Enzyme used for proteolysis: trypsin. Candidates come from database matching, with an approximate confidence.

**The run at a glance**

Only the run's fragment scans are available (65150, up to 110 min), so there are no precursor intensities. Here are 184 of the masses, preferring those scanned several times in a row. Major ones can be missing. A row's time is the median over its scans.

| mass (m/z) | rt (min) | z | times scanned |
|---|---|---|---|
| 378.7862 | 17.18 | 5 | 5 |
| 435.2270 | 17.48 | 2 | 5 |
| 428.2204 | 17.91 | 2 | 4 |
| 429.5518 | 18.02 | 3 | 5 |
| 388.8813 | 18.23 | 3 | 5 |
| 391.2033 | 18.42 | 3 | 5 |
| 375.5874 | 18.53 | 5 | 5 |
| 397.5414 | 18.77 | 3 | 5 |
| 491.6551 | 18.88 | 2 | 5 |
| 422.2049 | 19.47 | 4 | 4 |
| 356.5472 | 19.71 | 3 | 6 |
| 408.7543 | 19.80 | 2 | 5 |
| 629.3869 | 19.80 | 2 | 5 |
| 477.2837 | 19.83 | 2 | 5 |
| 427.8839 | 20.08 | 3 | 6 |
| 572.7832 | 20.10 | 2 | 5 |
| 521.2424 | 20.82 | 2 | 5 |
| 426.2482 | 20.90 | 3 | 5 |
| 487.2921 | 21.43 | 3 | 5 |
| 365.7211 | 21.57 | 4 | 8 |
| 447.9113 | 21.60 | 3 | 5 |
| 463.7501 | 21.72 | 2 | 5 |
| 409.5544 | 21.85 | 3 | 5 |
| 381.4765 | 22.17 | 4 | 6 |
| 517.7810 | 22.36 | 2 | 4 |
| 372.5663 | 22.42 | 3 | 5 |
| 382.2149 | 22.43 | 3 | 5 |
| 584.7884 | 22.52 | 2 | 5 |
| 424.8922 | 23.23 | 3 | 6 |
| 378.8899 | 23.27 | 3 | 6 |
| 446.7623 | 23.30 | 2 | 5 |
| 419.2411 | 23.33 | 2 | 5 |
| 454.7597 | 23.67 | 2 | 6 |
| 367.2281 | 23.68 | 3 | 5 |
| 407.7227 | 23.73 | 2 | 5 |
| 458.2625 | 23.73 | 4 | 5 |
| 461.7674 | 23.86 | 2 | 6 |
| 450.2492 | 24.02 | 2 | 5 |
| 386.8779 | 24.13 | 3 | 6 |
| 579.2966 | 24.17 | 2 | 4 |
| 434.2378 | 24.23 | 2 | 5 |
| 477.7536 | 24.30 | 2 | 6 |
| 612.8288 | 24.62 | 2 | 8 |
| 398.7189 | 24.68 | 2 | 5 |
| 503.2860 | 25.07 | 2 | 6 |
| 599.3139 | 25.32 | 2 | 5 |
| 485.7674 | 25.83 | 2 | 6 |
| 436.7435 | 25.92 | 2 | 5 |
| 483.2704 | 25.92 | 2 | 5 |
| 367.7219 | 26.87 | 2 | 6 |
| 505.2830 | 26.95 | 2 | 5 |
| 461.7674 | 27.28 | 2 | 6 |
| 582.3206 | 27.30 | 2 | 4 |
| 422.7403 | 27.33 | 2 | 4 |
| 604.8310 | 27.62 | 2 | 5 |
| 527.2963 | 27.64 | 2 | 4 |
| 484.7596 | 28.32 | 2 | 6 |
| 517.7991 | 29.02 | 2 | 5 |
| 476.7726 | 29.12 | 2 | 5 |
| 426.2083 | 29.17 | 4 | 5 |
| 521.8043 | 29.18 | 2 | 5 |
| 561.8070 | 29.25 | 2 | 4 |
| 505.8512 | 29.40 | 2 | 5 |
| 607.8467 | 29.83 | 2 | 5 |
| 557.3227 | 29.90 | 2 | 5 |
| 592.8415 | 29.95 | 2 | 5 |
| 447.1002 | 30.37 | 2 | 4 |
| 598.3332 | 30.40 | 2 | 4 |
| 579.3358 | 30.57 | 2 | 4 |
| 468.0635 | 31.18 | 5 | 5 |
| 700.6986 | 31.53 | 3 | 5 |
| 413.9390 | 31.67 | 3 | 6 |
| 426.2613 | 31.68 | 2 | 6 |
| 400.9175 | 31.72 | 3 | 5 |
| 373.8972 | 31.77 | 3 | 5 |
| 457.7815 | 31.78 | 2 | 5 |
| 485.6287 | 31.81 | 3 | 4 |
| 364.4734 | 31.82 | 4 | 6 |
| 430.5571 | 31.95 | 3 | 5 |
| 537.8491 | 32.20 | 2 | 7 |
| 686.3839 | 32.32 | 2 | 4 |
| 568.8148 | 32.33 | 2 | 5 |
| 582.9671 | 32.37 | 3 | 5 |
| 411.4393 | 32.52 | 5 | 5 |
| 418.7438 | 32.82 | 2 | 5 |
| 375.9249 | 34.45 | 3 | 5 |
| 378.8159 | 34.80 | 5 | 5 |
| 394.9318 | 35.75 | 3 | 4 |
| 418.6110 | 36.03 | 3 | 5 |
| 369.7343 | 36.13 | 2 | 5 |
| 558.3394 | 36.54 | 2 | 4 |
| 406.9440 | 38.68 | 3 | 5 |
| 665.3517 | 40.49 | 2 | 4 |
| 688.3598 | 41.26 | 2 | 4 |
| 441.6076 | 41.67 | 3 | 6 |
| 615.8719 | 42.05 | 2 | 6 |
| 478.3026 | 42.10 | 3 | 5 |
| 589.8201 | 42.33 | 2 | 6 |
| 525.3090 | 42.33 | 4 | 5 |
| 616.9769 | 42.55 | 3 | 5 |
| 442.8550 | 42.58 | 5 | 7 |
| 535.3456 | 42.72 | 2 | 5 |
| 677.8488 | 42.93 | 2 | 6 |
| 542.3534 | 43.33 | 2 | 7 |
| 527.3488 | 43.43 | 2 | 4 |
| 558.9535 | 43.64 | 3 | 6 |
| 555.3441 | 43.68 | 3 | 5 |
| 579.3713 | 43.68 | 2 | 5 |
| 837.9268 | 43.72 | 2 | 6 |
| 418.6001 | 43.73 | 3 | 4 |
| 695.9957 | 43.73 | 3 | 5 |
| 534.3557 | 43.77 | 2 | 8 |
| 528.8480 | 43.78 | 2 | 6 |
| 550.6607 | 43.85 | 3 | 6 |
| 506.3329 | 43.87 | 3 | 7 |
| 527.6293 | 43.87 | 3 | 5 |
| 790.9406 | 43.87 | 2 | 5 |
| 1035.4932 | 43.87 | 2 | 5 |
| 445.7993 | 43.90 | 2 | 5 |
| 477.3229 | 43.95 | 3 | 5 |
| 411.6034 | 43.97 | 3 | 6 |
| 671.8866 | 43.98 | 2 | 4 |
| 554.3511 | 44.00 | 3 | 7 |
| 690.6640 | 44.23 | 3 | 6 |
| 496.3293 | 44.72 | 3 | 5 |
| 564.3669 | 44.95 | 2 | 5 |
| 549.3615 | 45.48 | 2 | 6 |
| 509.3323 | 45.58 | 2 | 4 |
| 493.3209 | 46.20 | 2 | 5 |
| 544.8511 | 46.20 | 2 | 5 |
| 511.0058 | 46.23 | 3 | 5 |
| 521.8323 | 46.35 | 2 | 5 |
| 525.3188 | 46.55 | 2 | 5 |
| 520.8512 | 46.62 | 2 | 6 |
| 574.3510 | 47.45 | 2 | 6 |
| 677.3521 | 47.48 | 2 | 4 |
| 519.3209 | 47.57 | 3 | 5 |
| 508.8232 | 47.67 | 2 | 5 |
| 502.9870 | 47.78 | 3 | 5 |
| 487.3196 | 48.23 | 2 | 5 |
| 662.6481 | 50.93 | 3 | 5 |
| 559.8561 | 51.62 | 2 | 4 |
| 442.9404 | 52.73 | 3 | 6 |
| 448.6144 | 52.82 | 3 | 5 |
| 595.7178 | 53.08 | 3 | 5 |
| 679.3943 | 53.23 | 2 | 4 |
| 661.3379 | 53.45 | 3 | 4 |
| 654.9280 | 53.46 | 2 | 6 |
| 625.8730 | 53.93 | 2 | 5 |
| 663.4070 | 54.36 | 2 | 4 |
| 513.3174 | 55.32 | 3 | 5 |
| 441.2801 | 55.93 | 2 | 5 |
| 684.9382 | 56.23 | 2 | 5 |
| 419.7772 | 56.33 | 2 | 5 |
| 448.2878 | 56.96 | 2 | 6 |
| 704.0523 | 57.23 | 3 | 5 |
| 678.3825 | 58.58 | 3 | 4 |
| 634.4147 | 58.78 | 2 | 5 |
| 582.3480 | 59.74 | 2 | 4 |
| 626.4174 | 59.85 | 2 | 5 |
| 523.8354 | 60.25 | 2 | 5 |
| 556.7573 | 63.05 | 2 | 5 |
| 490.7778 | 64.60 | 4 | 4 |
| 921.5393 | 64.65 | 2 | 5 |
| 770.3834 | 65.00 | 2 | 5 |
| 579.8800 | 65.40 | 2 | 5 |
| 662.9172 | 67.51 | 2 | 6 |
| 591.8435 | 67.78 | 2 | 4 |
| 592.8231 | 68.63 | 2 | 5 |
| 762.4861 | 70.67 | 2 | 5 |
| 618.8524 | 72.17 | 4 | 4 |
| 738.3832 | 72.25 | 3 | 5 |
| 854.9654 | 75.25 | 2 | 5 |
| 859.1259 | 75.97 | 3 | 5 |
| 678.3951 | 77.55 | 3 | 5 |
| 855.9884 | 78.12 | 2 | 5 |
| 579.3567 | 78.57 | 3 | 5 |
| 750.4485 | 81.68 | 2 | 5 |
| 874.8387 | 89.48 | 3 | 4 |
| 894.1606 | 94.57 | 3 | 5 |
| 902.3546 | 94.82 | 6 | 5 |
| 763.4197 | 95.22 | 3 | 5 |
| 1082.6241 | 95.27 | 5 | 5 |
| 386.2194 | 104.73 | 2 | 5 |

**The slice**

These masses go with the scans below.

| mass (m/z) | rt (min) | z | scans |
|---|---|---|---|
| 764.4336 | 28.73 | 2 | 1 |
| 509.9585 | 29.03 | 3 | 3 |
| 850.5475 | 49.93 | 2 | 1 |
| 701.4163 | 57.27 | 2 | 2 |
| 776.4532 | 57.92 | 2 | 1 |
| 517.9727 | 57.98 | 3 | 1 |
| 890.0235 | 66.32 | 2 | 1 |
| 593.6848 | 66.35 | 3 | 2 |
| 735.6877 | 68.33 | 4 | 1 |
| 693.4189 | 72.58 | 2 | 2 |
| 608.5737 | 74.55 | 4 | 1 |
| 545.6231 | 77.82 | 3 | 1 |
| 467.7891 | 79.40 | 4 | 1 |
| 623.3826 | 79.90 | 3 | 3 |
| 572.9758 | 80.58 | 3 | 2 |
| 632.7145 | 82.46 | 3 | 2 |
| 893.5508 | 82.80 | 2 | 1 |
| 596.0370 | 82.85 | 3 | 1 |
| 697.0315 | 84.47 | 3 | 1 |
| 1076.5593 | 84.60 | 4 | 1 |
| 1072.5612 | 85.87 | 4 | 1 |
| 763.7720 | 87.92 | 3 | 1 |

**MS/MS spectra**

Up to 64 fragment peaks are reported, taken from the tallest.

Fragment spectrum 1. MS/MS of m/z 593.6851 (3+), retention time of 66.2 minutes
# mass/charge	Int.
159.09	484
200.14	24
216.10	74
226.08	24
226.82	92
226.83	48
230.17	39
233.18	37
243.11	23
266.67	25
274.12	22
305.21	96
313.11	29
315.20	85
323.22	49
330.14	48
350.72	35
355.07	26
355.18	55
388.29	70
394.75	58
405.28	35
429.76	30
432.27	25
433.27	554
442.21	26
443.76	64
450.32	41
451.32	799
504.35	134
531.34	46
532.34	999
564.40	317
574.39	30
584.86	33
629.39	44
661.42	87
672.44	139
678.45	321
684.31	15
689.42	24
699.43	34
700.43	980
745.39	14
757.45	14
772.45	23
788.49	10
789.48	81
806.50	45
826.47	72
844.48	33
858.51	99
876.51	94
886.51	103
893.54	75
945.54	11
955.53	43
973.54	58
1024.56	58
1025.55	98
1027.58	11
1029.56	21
Labelled peaks: y1 at 451.32; y2 at 564.40; y3 at 678.45; y4 at 806.50; y5 at 893.54; b1 at 433.27; b2 at 532.34; b3 at 629.39; b4 at 700.43; b5 at 886.51; b6 at 973.54; y3-17 at 661.42; y4-17 at 789.48; y5-17 at 876.51; b6-18 at 955.53; a1 at 405.28; a2 at 504.35; a4 at 672.44; a5 at 858.51; a6 at 945.54; SQ internal at 216.10; QN internal at 243.11; WS internal at 274.12; SQN internal at 330.14; PAW internal at 355.18; PAWS internal at 442.21; PAWSQN internal at 684.31; immonium W at 159.09; whole tag at 305.21
Ranking:
1) (tmtpro)-QVPAWSQNLK(tmtpro) (99%)

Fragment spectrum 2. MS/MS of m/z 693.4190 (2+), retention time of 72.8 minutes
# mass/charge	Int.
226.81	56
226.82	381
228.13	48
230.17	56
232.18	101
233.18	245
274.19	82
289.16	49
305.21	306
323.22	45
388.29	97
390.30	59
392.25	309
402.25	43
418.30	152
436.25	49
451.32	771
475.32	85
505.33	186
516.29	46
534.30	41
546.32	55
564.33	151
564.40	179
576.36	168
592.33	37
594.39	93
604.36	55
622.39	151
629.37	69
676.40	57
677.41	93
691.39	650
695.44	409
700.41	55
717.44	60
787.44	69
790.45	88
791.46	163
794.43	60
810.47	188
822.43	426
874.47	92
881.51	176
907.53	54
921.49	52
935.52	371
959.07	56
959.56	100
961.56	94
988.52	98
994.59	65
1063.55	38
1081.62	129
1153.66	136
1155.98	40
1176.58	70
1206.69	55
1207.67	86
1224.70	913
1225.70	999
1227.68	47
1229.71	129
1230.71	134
Labelled peaks: y1 at 451.32; y2 at 564.40; y3 at 695.44; y4 at 810.47; y5 at 881.51; y6 at 994.59; b1 at 392.25; b2 at 505.33; b3 at 576.36; b4 at 691.39; b5 at 822.43; b6 at 935.52; a5 at 794.43; whole tag at 305.21
Ranking:
1) (tmtpro)-SLADMIK(tmtpro) (99%)
Looks chimeric with: (tmtpro)-TASINLGMNSSALNIGGR/3 at m/z 694.04, with y3 at 289.16; y4 at 402.25; y5 at 516.29; b3 at 564.33; y6 at 629.37; b4 at 677.41; y7 at 700.41; y8 at 787.44; b5 at 791.46; y9 at 874.47; b7 at 961.56; y10 at 988.52; y12 at 1176.58

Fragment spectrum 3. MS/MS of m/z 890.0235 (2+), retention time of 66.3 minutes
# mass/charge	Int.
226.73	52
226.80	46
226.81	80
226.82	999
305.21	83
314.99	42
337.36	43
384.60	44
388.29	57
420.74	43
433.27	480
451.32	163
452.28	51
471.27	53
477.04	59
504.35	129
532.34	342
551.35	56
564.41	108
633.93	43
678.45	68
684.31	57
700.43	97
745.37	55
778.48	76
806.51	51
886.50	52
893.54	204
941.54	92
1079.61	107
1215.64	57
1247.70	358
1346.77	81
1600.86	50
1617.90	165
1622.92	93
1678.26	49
Same neutral mass as scan 1, in a different charge state and at about the same time. The peaks in common include scan 1's b2, b4, b5, y1, y2, y3, y4 and y5.
Labelled peaks: y1 at 451.32; y2 at 564.41; y3 at 678.45; y4 at 806.51; y5 at 893.54; y6 at 1079.61; y8 at 1247.70; y9 at 1346.77; b1 at 433.27; b2 at 532.34; b4 at 700.43; b5 at 886.50; b8 at 1215.64; a2 at 504.35; PAWSQN internal at 684.31; whole tag at 305.21
Ranking:
1) (tmtpro)-QVPAWSQNLK(tmtpro) (99%)

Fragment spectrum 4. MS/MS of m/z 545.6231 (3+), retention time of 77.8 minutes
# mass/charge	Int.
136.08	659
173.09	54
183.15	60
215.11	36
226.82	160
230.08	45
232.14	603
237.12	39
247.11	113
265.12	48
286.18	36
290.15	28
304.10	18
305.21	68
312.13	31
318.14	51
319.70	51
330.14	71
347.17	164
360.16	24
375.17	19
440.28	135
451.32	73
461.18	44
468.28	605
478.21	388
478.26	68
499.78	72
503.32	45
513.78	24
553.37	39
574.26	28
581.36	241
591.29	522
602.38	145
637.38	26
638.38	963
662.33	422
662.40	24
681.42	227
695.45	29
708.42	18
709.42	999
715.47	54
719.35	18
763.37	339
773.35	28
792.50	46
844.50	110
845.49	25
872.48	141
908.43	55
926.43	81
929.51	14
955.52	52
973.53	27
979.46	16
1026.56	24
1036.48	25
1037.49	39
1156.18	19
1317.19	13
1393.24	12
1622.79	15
Labelled peaks: y2 at 232.14; y3 at 347.17; y4 at 478.21; y5 at 591.29; y6 at 662.33; y7 at 763.37; y8 at 926.43; b1 at 468.28; b2 at 581.36; b3 at 638.38; b4 at 709.42; b5 at 872.48; b6 at 973.53; y2-17 at 215.11; y3-17 at 330.14; y4-17 at 461.18; y5-17 at 574.26; y8-18 at 908.43; y9-18 at 979.46; y10-18 at 1036.48; b6-18 at 955.52; b7-18 at 1026.56; a1 at 440.28; a2 at 553.37; a4 at 681.42; TA internal at 173.09; YT-28 internal at 237.12; YT-18 internal at 247.11; YT internal at 265.12; TAL internal at 286.18; MDG internal at 304.10; LMD internal at 360.16; immonium Y at 136.08; whole tag at 305.21
Ranking:
1) (tmtpro)-YIGAYTALMDGR (99%)

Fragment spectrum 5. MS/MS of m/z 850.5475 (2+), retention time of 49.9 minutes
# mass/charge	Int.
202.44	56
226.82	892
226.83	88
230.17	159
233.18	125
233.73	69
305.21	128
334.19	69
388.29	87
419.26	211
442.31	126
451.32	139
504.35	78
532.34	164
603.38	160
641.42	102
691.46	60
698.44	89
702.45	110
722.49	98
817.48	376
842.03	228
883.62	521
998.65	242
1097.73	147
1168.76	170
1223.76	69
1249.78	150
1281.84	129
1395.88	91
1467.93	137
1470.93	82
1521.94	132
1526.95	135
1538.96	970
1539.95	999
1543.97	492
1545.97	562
Labelled peaks: y1 at 451.32; y2 at 883.62; y3 at 998.65; y4 at 1097.73; y5 at 1168.76; y6 at 1281.84; y6^2 at 641.42; b1 at 419.26; b2 at 532.34; b3 at 603.38; b4 at 702.45; b5 at 817.48; b6 at 1249.78; a2 at 504.35; precursor-17^2 at 842.03; whole tag at 305.21
Ranking:
1) (tmtpro)-NLAVDK(tmtpro)K(tmtpro) (99%)

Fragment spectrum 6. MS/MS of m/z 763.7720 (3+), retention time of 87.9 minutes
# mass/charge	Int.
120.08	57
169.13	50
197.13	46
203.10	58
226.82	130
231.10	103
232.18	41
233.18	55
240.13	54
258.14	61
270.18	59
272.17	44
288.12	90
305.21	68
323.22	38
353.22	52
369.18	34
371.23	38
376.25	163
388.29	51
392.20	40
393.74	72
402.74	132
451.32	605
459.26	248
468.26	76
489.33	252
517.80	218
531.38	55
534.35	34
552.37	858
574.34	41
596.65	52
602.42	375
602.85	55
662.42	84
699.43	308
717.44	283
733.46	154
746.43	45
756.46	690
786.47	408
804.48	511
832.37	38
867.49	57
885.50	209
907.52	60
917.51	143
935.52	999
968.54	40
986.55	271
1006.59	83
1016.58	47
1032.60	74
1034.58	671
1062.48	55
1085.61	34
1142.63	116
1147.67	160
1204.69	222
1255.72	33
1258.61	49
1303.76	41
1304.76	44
Labelled peaks: y1 at 451.32; y2 at 552.37; y3 at 699.43; y4 at 756.46; y5 at 885.50; y6 at 986.55; y7 at 1085.61; y8 at 1142.63; y9 at 1255.72; b1 at 376.25; b2 at 489.33; b3 at 602.42; b4 at 717.44; b5 at 804.48; b6 at 935.52; b7 at 1034.58; b8 at 1147.67; b9 at 1204.69; b10 at 1303.76; y2-18 at 534.35; y5-18 at 867.49; y6-18 at 968.54; b5-18 at 786.47; b6-18 at 917.51; b7-18 at 1016.58; a6 at 907.52; a7 at 1006.59; TE-28 internal at 203.10; TE internal at 231.10; GVT-18 internal at 240.13; GVT internal at 258.14; VIG internal at 270.18; TEG internal at 288.12; IGVT internal at 371.23; immonium F at 120.08; whole tag at 305.21; b10+i at 1304.76
Ranking:
1) (tmtpro)-ALLN(deam)SMVIGVTEGFTK(tmtpro) (99%)

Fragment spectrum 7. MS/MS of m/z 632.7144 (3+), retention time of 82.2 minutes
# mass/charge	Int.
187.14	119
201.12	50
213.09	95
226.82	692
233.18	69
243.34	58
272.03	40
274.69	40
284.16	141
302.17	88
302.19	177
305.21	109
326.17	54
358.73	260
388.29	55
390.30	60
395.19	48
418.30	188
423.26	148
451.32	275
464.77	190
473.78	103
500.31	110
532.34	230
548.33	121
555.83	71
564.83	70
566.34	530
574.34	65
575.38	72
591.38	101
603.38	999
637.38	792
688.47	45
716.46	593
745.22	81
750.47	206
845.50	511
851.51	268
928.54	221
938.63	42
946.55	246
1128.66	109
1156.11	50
Labelled peaks: y1 at 451.32; y2 at 566.34; y3 at 637.38; y4 at 750.47; y5 at 851.51; b1 at 418.30; b2 at 532.34; b3 at 603.38; b4 at 716.46; b5 at 845.50; b6 at 946.55; y2-18 at 548.33; b6-18 at 928.54; b8-18 at 1128.66; a1 at 390.30; a3 at 575.38; TV internal at 201.12; TVT-18 internal at 284.16; TVT internal at 302.17; whole tag at 305.21
Ranking:
1) (tmtpro)-INALETVTIAS(fo)K(tmtpro) (90%)

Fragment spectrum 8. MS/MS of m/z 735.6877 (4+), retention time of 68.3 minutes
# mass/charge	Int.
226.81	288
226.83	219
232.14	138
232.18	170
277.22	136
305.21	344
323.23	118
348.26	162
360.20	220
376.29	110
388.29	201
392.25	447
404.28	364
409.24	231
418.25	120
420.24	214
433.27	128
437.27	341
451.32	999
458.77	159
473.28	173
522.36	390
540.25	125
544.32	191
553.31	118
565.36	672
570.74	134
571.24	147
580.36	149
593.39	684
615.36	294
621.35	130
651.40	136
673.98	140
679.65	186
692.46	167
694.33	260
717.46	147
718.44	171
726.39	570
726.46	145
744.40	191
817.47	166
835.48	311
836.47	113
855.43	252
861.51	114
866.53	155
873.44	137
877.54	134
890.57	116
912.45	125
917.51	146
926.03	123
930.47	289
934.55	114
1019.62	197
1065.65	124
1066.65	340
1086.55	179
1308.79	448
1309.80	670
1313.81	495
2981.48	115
Labelled peaks: y1 at 451.32; y2 at 522.36; y3 at 593.39; y4 at 692.46; y6 at 877.54; b1 at 433.27; b3 at 621.35; b5 at 835.48; b6 at 934.55; b11^2 at 861.51; b12^2 at 926.03; b5-18 at 817.47; b12-17^2 at 917.51; whole tag at 305.21
Ranking:
1) (tmtpro)-QTSLTVNGPSK(tmtpro)ELVGQVAAK(tmtpro) (99%)

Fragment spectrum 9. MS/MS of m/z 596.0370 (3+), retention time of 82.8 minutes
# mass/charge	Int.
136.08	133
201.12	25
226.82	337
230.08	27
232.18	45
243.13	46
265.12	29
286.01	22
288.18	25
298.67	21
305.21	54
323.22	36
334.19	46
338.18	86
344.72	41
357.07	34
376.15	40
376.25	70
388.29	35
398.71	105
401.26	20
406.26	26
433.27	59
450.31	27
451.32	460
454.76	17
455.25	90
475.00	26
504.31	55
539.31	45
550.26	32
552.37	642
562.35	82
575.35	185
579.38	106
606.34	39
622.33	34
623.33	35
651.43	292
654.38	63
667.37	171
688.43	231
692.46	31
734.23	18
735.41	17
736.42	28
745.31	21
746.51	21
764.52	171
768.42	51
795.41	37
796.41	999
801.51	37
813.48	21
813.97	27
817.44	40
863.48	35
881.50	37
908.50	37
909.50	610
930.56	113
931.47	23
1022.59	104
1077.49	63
Labelled peaks: y1 at 451.32; y2 at 552.37; y3 at 651.43; y4 at 764.52; b1 at 376.25; b2 at 539.31; b4 at 667.37; b5 at 796.41; b6 at 909.50; b7 at 1022.59; y4-18 at 746.51; a5 at 768.42; a6 at 881.50; VT internal at 201.12; EL internal at 243.13; immonium Y at 136.08; whole tag at 305.21
Ranking:
1) (tmtpro)-AYGAELILVTK(tmtpro) (99%)
Looks chimeric with: (tmtpro)-SVDVGTWIAGVGYR/3 at m/z 595.33, with y2 at 338.18; b3 at 606.34; y6 at 622.33; y7 at 735.41; b6 at 863.48

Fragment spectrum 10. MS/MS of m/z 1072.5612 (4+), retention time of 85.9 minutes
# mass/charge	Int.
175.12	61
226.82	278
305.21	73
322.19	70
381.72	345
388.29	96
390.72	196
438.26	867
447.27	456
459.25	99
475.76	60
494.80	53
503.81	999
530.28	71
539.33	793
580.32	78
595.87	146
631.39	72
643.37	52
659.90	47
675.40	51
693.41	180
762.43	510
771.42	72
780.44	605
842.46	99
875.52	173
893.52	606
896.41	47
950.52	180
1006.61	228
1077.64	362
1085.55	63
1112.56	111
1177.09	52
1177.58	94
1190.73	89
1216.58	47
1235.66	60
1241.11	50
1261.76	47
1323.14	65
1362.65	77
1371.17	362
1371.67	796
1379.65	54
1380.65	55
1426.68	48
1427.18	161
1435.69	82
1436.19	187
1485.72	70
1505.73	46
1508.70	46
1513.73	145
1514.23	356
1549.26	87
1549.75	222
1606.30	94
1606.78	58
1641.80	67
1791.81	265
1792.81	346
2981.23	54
Labelled peaks: y1 at 175.12; y2 at 322.19; y3 at 459.25; y4 at 530.28; y5 at 643.37; y6 at 771.42; y7 at 842.46; y9 at 1085.55; y10 at 1216.58; y11 at 1379.65; y12 at 1508.70; y15 at 1791.81; y15^2 at 896.41; y16^2 at 1112.56; y17^2 at 1177.09; y18^2 at 1241.11; y20^2 at 1371.17; y21^2 at 1435.69; y23^2 at 1513.73; y24^2 at 1549.26; b3 at 580.32; b4 at 693.41; b5 at 780.44; b6 at 893.52; b7 at 1006.61; b8 at 1077.64; b9 at 1190.73; b10 at 1261.76; y21-18^2 at 1426.68; y21-17^2 at 1427.18; b4-18 at 675.40; b5-18 at 762.43; b6-18 at 875.52; PYQEK(tmtpro) internal at 950.52; whole tag at 305.21; y17^2+i at 1177.58; y20^2+i at 1371.67; y11+i at 1380.65; y21^2+i at 1436.19; y23^2+i at 1514.23; y24^2+i at 1549.75; y15+i at 1792.81
Ranking:
1) (tmtpro)-TSSLSILAIAGVEPYQEK(tmtpro)PGEEYMNEAQLAHFR (99%)

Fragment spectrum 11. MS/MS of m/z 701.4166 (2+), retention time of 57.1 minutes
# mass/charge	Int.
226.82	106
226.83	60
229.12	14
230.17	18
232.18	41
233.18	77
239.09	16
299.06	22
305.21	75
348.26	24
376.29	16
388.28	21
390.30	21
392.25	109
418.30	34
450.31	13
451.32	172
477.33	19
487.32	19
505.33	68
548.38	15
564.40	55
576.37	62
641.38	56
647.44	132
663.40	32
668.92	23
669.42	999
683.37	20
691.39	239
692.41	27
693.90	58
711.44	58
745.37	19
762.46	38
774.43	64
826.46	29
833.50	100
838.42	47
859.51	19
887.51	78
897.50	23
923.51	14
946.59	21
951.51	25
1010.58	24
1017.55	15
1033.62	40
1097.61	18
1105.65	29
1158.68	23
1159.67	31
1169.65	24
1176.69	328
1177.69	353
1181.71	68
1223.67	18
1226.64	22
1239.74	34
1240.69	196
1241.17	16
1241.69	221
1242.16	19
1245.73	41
Compared with scan 2, this peptide measures about 16.00 Da heavier. Shared peaks include that scan's b1, b2, b3, b4, y1 and y2. Moved by the same mass: that scan's b5 to 838.42, b6 to 951.51, y3 to 711.44, y4 to 826.46, y5 to 897.50.
Labelled peaks: y1 at 451.32; y2 at 564.40; y3 at 711.44; y4 at 826.46; y5 at 897.50; y6 at 1010.58; b1 at 392.25; b2 at 505.33; b3 at 576.37; b4 at 691.39; b5 at 838.42; b6 at 951.51; y3-64 at 647.44; y4-64 at 762.46; y5-64 at 833.50; y6-64 at 946.59; b2-18 at 487.32; b5-64 at 774.43; b6-64 at 887.51; a2 at 477.33; a3 at 548.38; a4 at 663.40; precursor-64^2 at 669.42; precursor-18^2 at 692.41; whole tag at 305.21
Ranking:
1) (tmtpro)-SLADM(ox)IK(tmtpro) (99%)

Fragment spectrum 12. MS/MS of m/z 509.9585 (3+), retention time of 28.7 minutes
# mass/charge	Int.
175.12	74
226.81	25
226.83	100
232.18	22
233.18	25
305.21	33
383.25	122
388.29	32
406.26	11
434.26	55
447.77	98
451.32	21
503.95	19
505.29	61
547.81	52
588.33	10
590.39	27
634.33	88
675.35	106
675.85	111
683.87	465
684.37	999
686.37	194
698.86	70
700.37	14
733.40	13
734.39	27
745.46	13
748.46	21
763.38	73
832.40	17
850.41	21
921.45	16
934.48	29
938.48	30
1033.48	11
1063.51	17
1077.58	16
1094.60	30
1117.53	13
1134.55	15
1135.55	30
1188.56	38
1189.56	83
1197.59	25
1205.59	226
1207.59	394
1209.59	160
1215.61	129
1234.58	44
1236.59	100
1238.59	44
Labelled peaks: y1 at 175.12; y4^2 at 383.25; y5^2 at 447.77; y7 at 1094.60; y7^2 at 547.81; b1 at 434.26; b2 at 505.29; b3 at 634.33; b4 at 763.38; b5 at 850.41; b6 at 921.45; y2-17 at 590.39; y4-17 at 748.46; y7-17 at 1077.58; b5-18 at 832.40; a1 at 406.26; precursor-18^3 at 503.95; whole tag at 305.21
Ranking:
1) (tmtpro)-EAEESAK(tmtpro)R (99%)

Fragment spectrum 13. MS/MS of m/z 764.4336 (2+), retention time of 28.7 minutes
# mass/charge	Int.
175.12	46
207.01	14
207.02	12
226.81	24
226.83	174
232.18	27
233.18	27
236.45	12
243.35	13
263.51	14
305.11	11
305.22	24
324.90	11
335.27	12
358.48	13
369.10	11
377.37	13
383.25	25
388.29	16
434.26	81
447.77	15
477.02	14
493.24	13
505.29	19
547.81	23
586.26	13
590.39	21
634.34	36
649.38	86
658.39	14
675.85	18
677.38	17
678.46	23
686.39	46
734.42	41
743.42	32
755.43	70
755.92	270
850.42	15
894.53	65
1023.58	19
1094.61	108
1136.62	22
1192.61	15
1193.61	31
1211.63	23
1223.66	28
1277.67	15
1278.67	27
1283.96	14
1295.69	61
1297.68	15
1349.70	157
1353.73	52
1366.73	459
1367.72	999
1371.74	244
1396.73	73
The same neutral mass as scan 12, in a different charge state and at about the same time. Recurring here: scan 12's b2, b3, b5, y1, y4^2, y5^2, y7 and y7^2.
Labelled peaks: y1 at 175.12; y3 at 678.46; y4^2 at 383.25; y5 at 894.53; y5^2 at 447.77; y6 at 1023.58; y7 at 1094.61; y7^2 at 547.81; b1 at 434.26; b2 at 505.29; b3 at 634.34; b5 at 850.42; b7^2 at 677.38; y2-17 at 590.39; precursor-18^2 at 755.43; precursor-17^2 at 755.92; whole tag at 305.22
Ranking:
1) (tmtpro)-EAEESAK(tmtpro)R (99%)

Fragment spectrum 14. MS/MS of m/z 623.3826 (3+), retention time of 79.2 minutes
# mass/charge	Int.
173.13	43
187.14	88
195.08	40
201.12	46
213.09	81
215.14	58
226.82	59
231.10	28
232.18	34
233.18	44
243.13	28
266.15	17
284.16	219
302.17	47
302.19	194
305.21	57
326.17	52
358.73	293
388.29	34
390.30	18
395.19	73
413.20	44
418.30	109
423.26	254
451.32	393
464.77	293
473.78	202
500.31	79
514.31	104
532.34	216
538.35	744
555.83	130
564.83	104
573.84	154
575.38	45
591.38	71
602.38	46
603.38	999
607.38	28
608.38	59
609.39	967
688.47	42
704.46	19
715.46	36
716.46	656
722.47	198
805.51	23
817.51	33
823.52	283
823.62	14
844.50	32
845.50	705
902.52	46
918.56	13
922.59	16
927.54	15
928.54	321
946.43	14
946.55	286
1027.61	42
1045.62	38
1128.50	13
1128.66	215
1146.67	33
Compared with scan 7, this peptide measures about 28.00 Da lighter. Recurring here: scan 7's b1, b2, b3, b4, b5, b6 and y1. Moved by the same mass: scan 7's y2 to 538.35, y3 to 609.39, y4 to 722.47, y5 to 823.52.
Labelled peaks: y1 at 451.32; y2 at 538.35; y3 at 609.39; y4 at 722.47; y5 at 823.52; y6 at 922.59; b1 at 418.30; b2 at 532.34; b3 at 603.38; b4 at 716.46; b5 at 845.50; b6 at 946.55; b7 at 1045.62; b8 at 1146.67; y3-18 at 591.38; y4-18 at 704.46; y5-18 at 805.51; b6-18 at 928.54; b7-18 at 1027.61; b8-18 at 1128.66; a1 at 390.30; a3 at 575.38; a4 at 688.47; a5 at 817.51; a6 at 918.56; TV-28 internal at 173.13; TI-28 internal at 187.14; TV internal at 201.12; ET-18 internal at 213.09; TI internal at 215.14; ET internal at 231.10; LE internal at 243.13; TVT-18 internal at 284.16; TVT internal at 302.17; whole tag at 305.21
Ranking:
1) (tmtpro)-INALETVTIASK(tmtpro) (99%)

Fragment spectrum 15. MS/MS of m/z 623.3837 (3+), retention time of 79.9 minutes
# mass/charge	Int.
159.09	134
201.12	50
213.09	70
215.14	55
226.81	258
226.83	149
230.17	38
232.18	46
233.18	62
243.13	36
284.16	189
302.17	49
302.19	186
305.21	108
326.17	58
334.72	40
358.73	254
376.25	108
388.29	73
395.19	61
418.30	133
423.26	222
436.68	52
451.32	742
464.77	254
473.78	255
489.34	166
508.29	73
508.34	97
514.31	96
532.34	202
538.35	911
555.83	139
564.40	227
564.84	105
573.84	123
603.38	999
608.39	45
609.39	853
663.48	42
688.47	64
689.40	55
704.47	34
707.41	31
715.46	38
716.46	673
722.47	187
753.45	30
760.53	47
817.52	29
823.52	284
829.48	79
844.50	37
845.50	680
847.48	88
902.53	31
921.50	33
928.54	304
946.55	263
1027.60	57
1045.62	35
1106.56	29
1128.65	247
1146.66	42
Same precursor as scan 14. Recurring here: that scan's b6, b7, b8, y1, y2, y3, y4 and y5.
Labelled peaks: y1 at 451.32; y2 at 538.35; y3 at 609.39; y4 at 722.47; y5 at 823.52; b1 at 418.30; b2 at 532.34; b3 at 603.38; b4 at 716.46; b5 at 845.50; b6 at 946.55; b7 at 1045.62; b8 at 1146.66; y4-18 at 704.47; b6-18 at 928.54; b7-18 at 1027.60; b8-18 at 1128.65; a4 at 688.47; TV internal at 201.12; TI internal at 215.14; LE internal at 243.13; TVT-18 internal at 284.16; TVT internal at 302.17; whole tag at 305.21
Ranking:
1) (tmtpro)-INALETVTIASK(tmtpro) (99%)

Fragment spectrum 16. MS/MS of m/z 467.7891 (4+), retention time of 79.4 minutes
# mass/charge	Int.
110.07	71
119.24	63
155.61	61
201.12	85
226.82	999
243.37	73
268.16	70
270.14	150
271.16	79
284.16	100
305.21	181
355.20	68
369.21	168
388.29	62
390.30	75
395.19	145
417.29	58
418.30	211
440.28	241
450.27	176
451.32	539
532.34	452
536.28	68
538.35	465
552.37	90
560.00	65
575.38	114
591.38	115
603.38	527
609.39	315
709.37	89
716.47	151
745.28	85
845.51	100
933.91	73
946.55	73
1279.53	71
Same neutral mass as scan 14, in a different charge state and at about the same time. The peaks in common include that scan's b2, b3, b4, b5, b6, y1, y2 and y3.
Labelled peaks: y1 at 451.32; y2 at 538.35; y3 at 609.39; b1 at 418.30; b2 at 532.34; b3 at 603.38; b4 at 716.47; b5 at 845.51; b6 at 946.55; y3-18 at 591.38; a1 at 390.30; a3 at 575.38; TV internal at 201.12; whole tag at 305.21
Ranking:
1) (tmtpro)-INALETVTIASK(tmtpro) (99%)

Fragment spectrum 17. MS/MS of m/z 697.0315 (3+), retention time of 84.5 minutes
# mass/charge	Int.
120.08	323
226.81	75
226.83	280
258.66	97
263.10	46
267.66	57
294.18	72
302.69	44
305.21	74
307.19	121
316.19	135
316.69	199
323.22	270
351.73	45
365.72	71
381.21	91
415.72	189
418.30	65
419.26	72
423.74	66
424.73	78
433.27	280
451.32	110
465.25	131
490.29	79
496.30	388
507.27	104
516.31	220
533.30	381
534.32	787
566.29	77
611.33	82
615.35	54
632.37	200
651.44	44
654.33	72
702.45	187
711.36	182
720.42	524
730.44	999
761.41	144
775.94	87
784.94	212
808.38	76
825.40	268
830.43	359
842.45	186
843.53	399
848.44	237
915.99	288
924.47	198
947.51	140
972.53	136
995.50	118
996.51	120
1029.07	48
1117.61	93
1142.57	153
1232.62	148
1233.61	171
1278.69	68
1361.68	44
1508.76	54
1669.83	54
Labelled peaks: y5 at 507.27; y6 at 654.33; y7 at 711.36; y8 at 825.40; y9 at 924.47; y10 at 995.50; y11 at 1142.57; b1 at 419.26; b2 at 533.30; b3 at 632.37; b4 at 761.41; b5 at 848.44; b6 at 947.51; y8-17 at 808.38; b5-18 at 830.43; immonium F at 120.08; whole tag at 305.21; y10+i at 996.51
Ranking:
1) (tmtpro)-NNVESVFAVNGFGFAGR (99%)

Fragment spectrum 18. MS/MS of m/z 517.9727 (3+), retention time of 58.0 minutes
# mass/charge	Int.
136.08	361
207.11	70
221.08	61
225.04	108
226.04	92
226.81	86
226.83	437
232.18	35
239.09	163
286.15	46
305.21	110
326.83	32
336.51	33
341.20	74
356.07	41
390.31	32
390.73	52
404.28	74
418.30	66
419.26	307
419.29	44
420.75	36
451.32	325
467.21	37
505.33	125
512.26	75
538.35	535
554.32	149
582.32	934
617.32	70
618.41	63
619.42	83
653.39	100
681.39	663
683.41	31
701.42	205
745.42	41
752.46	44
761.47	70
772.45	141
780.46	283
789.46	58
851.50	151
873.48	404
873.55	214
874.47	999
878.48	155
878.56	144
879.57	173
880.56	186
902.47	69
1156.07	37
Labelled peaks: y1 at 451.32; y2 at 538.35; y3 at 701.42; y4 at 772.45; b1 at 419.26; b2 at 582.32; b3 at 681.39; b4 at 780.46; b5 at 851.50; y3-18 at 683.41; a2 at 554.32; a3 at 653.39; a4 at 752.46; immonium Y at 136.08; whole tag at 305.21
Ranking:
1) (tmtpro)-NYVVAYSK(tmtpro) (99%)

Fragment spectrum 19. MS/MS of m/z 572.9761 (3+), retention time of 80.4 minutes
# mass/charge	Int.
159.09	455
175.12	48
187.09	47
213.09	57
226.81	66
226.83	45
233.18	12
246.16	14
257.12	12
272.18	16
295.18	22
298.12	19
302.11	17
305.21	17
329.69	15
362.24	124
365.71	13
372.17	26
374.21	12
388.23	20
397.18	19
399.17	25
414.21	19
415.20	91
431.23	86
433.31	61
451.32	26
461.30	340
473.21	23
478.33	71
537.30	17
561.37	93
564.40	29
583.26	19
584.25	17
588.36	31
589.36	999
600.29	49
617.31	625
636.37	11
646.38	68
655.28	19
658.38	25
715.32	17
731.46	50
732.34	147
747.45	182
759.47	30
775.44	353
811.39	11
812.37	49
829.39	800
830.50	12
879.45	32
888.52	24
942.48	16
Labelled peaks: y1 at 175.12; y2 at 246.16; y3 at 374.21; y4 at 431.23; y5 at 617.31; y6 at 732.34; y7 at 829.39; y7^2 at 415.20; y8 at 942.48; b1 at 362.24; b2 at 461.30; b3 at 589.36; b4 at 775.44; b5 at 888.52; y4-17 at 414.21; y5-17 at 600.29; y6-17 at 715.32; y7-18 at 811.39; y7-17 at 812.37; a2 at 433.31; a3 at 561.37; a4 at 747.45; PD internal at 213.09; GQA internal at 257.12; DW internal at 302.11; WGQ internal at 372.17; PDW internal at 399.17; PDWGQ internal at 584.25; PDWGQA internal at 655.28; immonium W at 159.09; whole tag at 305.21
Ranking:
1) (tmtpro)-GVQWIPDWGQAR (99%)

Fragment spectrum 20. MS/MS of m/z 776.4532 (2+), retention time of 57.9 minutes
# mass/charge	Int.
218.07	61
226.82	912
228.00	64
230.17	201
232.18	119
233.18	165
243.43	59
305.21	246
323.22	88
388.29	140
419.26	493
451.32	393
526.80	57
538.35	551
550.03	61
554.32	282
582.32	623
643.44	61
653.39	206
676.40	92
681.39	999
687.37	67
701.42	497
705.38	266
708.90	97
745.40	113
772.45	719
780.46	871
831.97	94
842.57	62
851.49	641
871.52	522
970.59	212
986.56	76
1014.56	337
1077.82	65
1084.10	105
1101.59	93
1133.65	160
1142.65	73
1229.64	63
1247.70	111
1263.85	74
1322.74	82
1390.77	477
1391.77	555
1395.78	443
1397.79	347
The same neutral mass as scan 18, in a different charge state and at about the same time. Recurring here: that scan's b2, b3, b4, b5, y1, y2, y3 and y4.
Labelled peaks: y1 at 451.32; y2 at 538.35; y3 at 701.42; y4 at 772.45; y5 at 871.52; y6 at 970.59; y7 at 1133.65; b1 at 419.26; b2 at 582.32; b3 at 681.39; b4 at 780.46; b5 at 851.49; b6 at 1014.56; b7 at 1101.59; a2 at 554.32; a3 at 653.39; a6 at 986.56; whole tag at 305.21
Ranking:
1) (tmtpro)-NYVVAYSK(tmtpro) (99%)

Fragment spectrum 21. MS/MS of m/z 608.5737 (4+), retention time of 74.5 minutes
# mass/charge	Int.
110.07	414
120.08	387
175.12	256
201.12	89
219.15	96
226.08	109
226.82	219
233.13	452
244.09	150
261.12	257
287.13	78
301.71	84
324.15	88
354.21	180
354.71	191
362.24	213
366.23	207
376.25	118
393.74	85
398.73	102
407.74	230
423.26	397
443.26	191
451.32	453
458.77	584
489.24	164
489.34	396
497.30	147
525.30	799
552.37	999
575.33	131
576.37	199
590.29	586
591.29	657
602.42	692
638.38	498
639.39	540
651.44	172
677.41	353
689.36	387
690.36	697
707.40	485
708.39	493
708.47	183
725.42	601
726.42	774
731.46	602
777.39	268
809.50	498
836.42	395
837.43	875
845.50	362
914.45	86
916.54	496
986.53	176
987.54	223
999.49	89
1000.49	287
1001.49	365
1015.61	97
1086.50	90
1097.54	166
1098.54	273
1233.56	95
Labelled peaks: y1 at 175.12; y5 at 575.33; y6 at 690.36; y7 at 777.39; y8 at 914.45; y10 at 1086.50; y11 at 1233.56; b3 at 576.37; b4 at 677.41; b5^2 at 407.74; b6^2 at 443.26; b5-18^2 at 398.73; immonium H at 110.07; immonium F at 120.08
Ranking:
1) (tmtpro)-TVATHALSIFGDHSDVMAVR (99%)
Looks chimeric with: (tmtpro)-GYLSPYFVTNAER/3 at m/z 607.66, with y4 at 489.24; b2 at 525.30; y5 at 590.29; b3 at 638.38; y6 at 689.36; b4 at 725.42; y7 at 836.42; y8 at 999.49

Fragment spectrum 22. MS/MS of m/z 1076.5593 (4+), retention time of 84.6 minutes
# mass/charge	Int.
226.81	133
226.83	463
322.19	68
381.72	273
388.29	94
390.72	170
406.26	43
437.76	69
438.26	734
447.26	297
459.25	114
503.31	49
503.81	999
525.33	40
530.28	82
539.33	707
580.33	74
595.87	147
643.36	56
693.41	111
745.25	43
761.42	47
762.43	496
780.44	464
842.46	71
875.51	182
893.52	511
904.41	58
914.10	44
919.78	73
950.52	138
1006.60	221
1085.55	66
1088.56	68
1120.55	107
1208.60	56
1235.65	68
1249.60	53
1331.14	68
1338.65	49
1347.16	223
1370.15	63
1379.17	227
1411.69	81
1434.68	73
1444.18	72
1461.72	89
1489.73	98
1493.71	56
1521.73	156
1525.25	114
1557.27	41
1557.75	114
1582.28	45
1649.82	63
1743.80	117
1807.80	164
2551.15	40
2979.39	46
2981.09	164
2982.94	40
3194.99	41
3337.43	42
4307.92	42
Against scan 10, this peptide measures about 15.99 Da heavier. Recurring here: that scan's b6, b7, y2, y3, y4, y5, y7 and y9. Shifted by that mass, divided by the ion's charge: scan 10's y15 to 1807.80, y15^2 to 904.41, y16^2 to 1120.55, y20^2 to 1379.17, y23^2 to 1521.73.
Labelled peaks: y2 at 322.19; y3 at 459.25; y4 at 530.28; y5 at 643.36; y7 at 842.46; y9 at 1085.55; y15 at 1807.80; y15^2 at 904.41; y16^2 at 1120.55; y20^2 at 1379.17; y20^3 at 919.78; y23^2 at 1521.73; y24^2 at 1557.27; b1 at 406.26; b3 at 580.33; b4 at 693.41; b5 at 780.44; b6 at 893.52; b7 at 1006.60; y15-64 at 1743.80; y16-64^2 at 1088.56; y20-64^2 at 1347.16; y20-18^2 at 1370.15; y21-18^2 at 1434.68; y23-64^2 at 1489.73; y24-64^2 at 1525.25; b5-18 at 762.43; b6-18 at 875.51; PYQEK(tmtpro) internal at 950.52
Ranking:
1) (tmtpro)-TSSLSILAIAGVEPYQEK(tmtpro)PGEEYM(ox)NEAQLAHFR (99%)

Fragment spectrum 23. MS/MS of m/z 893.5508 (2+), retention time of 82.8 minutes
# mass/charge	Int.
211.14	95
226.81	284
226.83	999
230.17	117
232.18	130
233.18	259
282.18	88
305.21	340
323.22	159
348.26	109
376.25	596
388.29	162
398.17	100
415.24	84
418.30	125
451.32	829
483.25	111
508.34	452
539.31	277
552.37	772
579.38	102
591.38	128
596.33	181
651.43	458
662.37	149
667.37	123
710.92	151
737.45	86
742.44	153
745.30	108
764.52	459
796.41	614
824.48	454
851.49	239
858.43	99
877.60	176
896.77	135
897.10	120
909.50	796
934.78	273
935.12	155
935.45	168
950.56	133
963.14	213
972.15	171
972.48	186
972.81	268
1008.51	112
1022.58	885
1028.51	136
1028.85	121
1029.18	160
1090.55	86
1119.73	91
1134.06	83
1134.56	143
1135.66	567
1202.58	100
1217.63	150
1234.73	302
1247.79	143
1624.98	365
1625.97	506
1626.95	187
Same neutral mass as scan 9, in a different charge state and at about the same time. The peaks in common include scan 9's b4, b5, b6, b7, y1, y2, y3 and y4.
Labelled peaks: y1 at 451.32; y2 at 552.37; y3 at 651.43; y4 at 764.52; y5 at 877.60; y7 at 1119.73; y9 at 1247.79; b1 at 376.25; b2 at 539.31; b3 at 596.33; b4 at 667.37; b5 at 796.41; b6 at 909.50; b7 at 1022.58; b8 at 1135.66; b9 at 1234.73; a1 at 348.26; whole tag at 305.21
Ranking:
1) (tmtpro)-AYGAELILVTK(tmtpro) (99%)
Looks chimeric with: (tmtpro)-IYVGNVPIGDGAPIAVQSMTNTR/3 at m/z 893.15, with b4 at 737.45; b5 at 851.49; b6 at 950.56; y11 at 1217.63

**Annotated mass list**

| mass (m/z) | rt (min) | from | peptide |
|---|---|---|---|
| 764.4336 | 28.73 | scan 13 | (tmtpro)-EAEESAK(tmtpro)R |
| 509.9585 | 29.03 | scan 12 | (tmtpro)-EAEESAK(tmtpro)R |
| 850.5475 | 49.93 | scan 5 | (tmtpro)-NLAVDK(tmtpro)K(tmtpro) |
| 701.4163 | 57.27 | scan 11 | (tmtpro)-SLADM(ox)IK(tmtpro) |
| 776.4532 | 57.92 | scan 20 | (tmtpro)-NYVVAYSK(tmtpro) |
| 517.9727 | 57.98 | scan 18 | (tmtpro)-NYVVAYSK(tmtpro) |
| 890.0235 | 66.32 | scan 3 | (tmtpro)-QVPAWSQNLK(tmtpro) |
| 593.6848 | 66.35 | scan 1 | (tmtpro)-QVPAWSQNLK(tmtpro) |
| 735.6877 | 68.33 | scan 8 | (tmtpro)-QTSLTVNGPSK(tmtpro)ELVGQVAAK(tmtpro) |
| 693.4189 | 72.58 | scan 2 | (tmtpro)-SLADMIK(tmtpro) |
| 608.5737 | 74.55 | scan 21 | (tmtpro)-TVATHALSIFGDHSDVMAVR |
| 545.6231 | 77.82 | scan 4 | (tmtpro)-YIGAYTALMDGR |
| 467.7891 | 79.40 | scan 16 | (tmtpro)-INALETVTIASK(tmtpro) |
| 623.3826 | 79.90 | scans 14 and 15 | (tmtpro)-INALETVTIASK(tmtpro) |
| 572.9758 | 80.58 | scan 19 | (tmtpro)-GVQWIPDWGQAR |
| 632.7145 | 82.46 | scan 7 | (tmtpro)-INALETVTIAS(fo)K(tmtpro) |
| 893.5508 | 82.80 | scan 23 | (tmtpro)-AYGAELILVTK(tmtpro) |
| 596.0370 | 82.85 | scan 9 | (tmtpro)-AYGAELILVTK(tmtpro) |
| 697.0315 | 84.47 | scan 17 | (tmtpro)-NNVESVFAVNGFGFAGR |
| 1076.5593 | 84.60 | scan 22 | (tmtpro)-TSSLSILAIAGVEPYQEK(tmtpro)PGEEYM(ox)NEAQLAHFR |
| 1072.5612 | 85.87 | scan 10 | (tmtpro)-TSSLSILAIAGVEPYQEK(tmtpro)PGEEYMNEAQLAHFR |
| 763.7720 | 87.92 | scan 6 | (tmtpro)-ALLN(deam)SMVIGVTEGFTK(tmtpro) |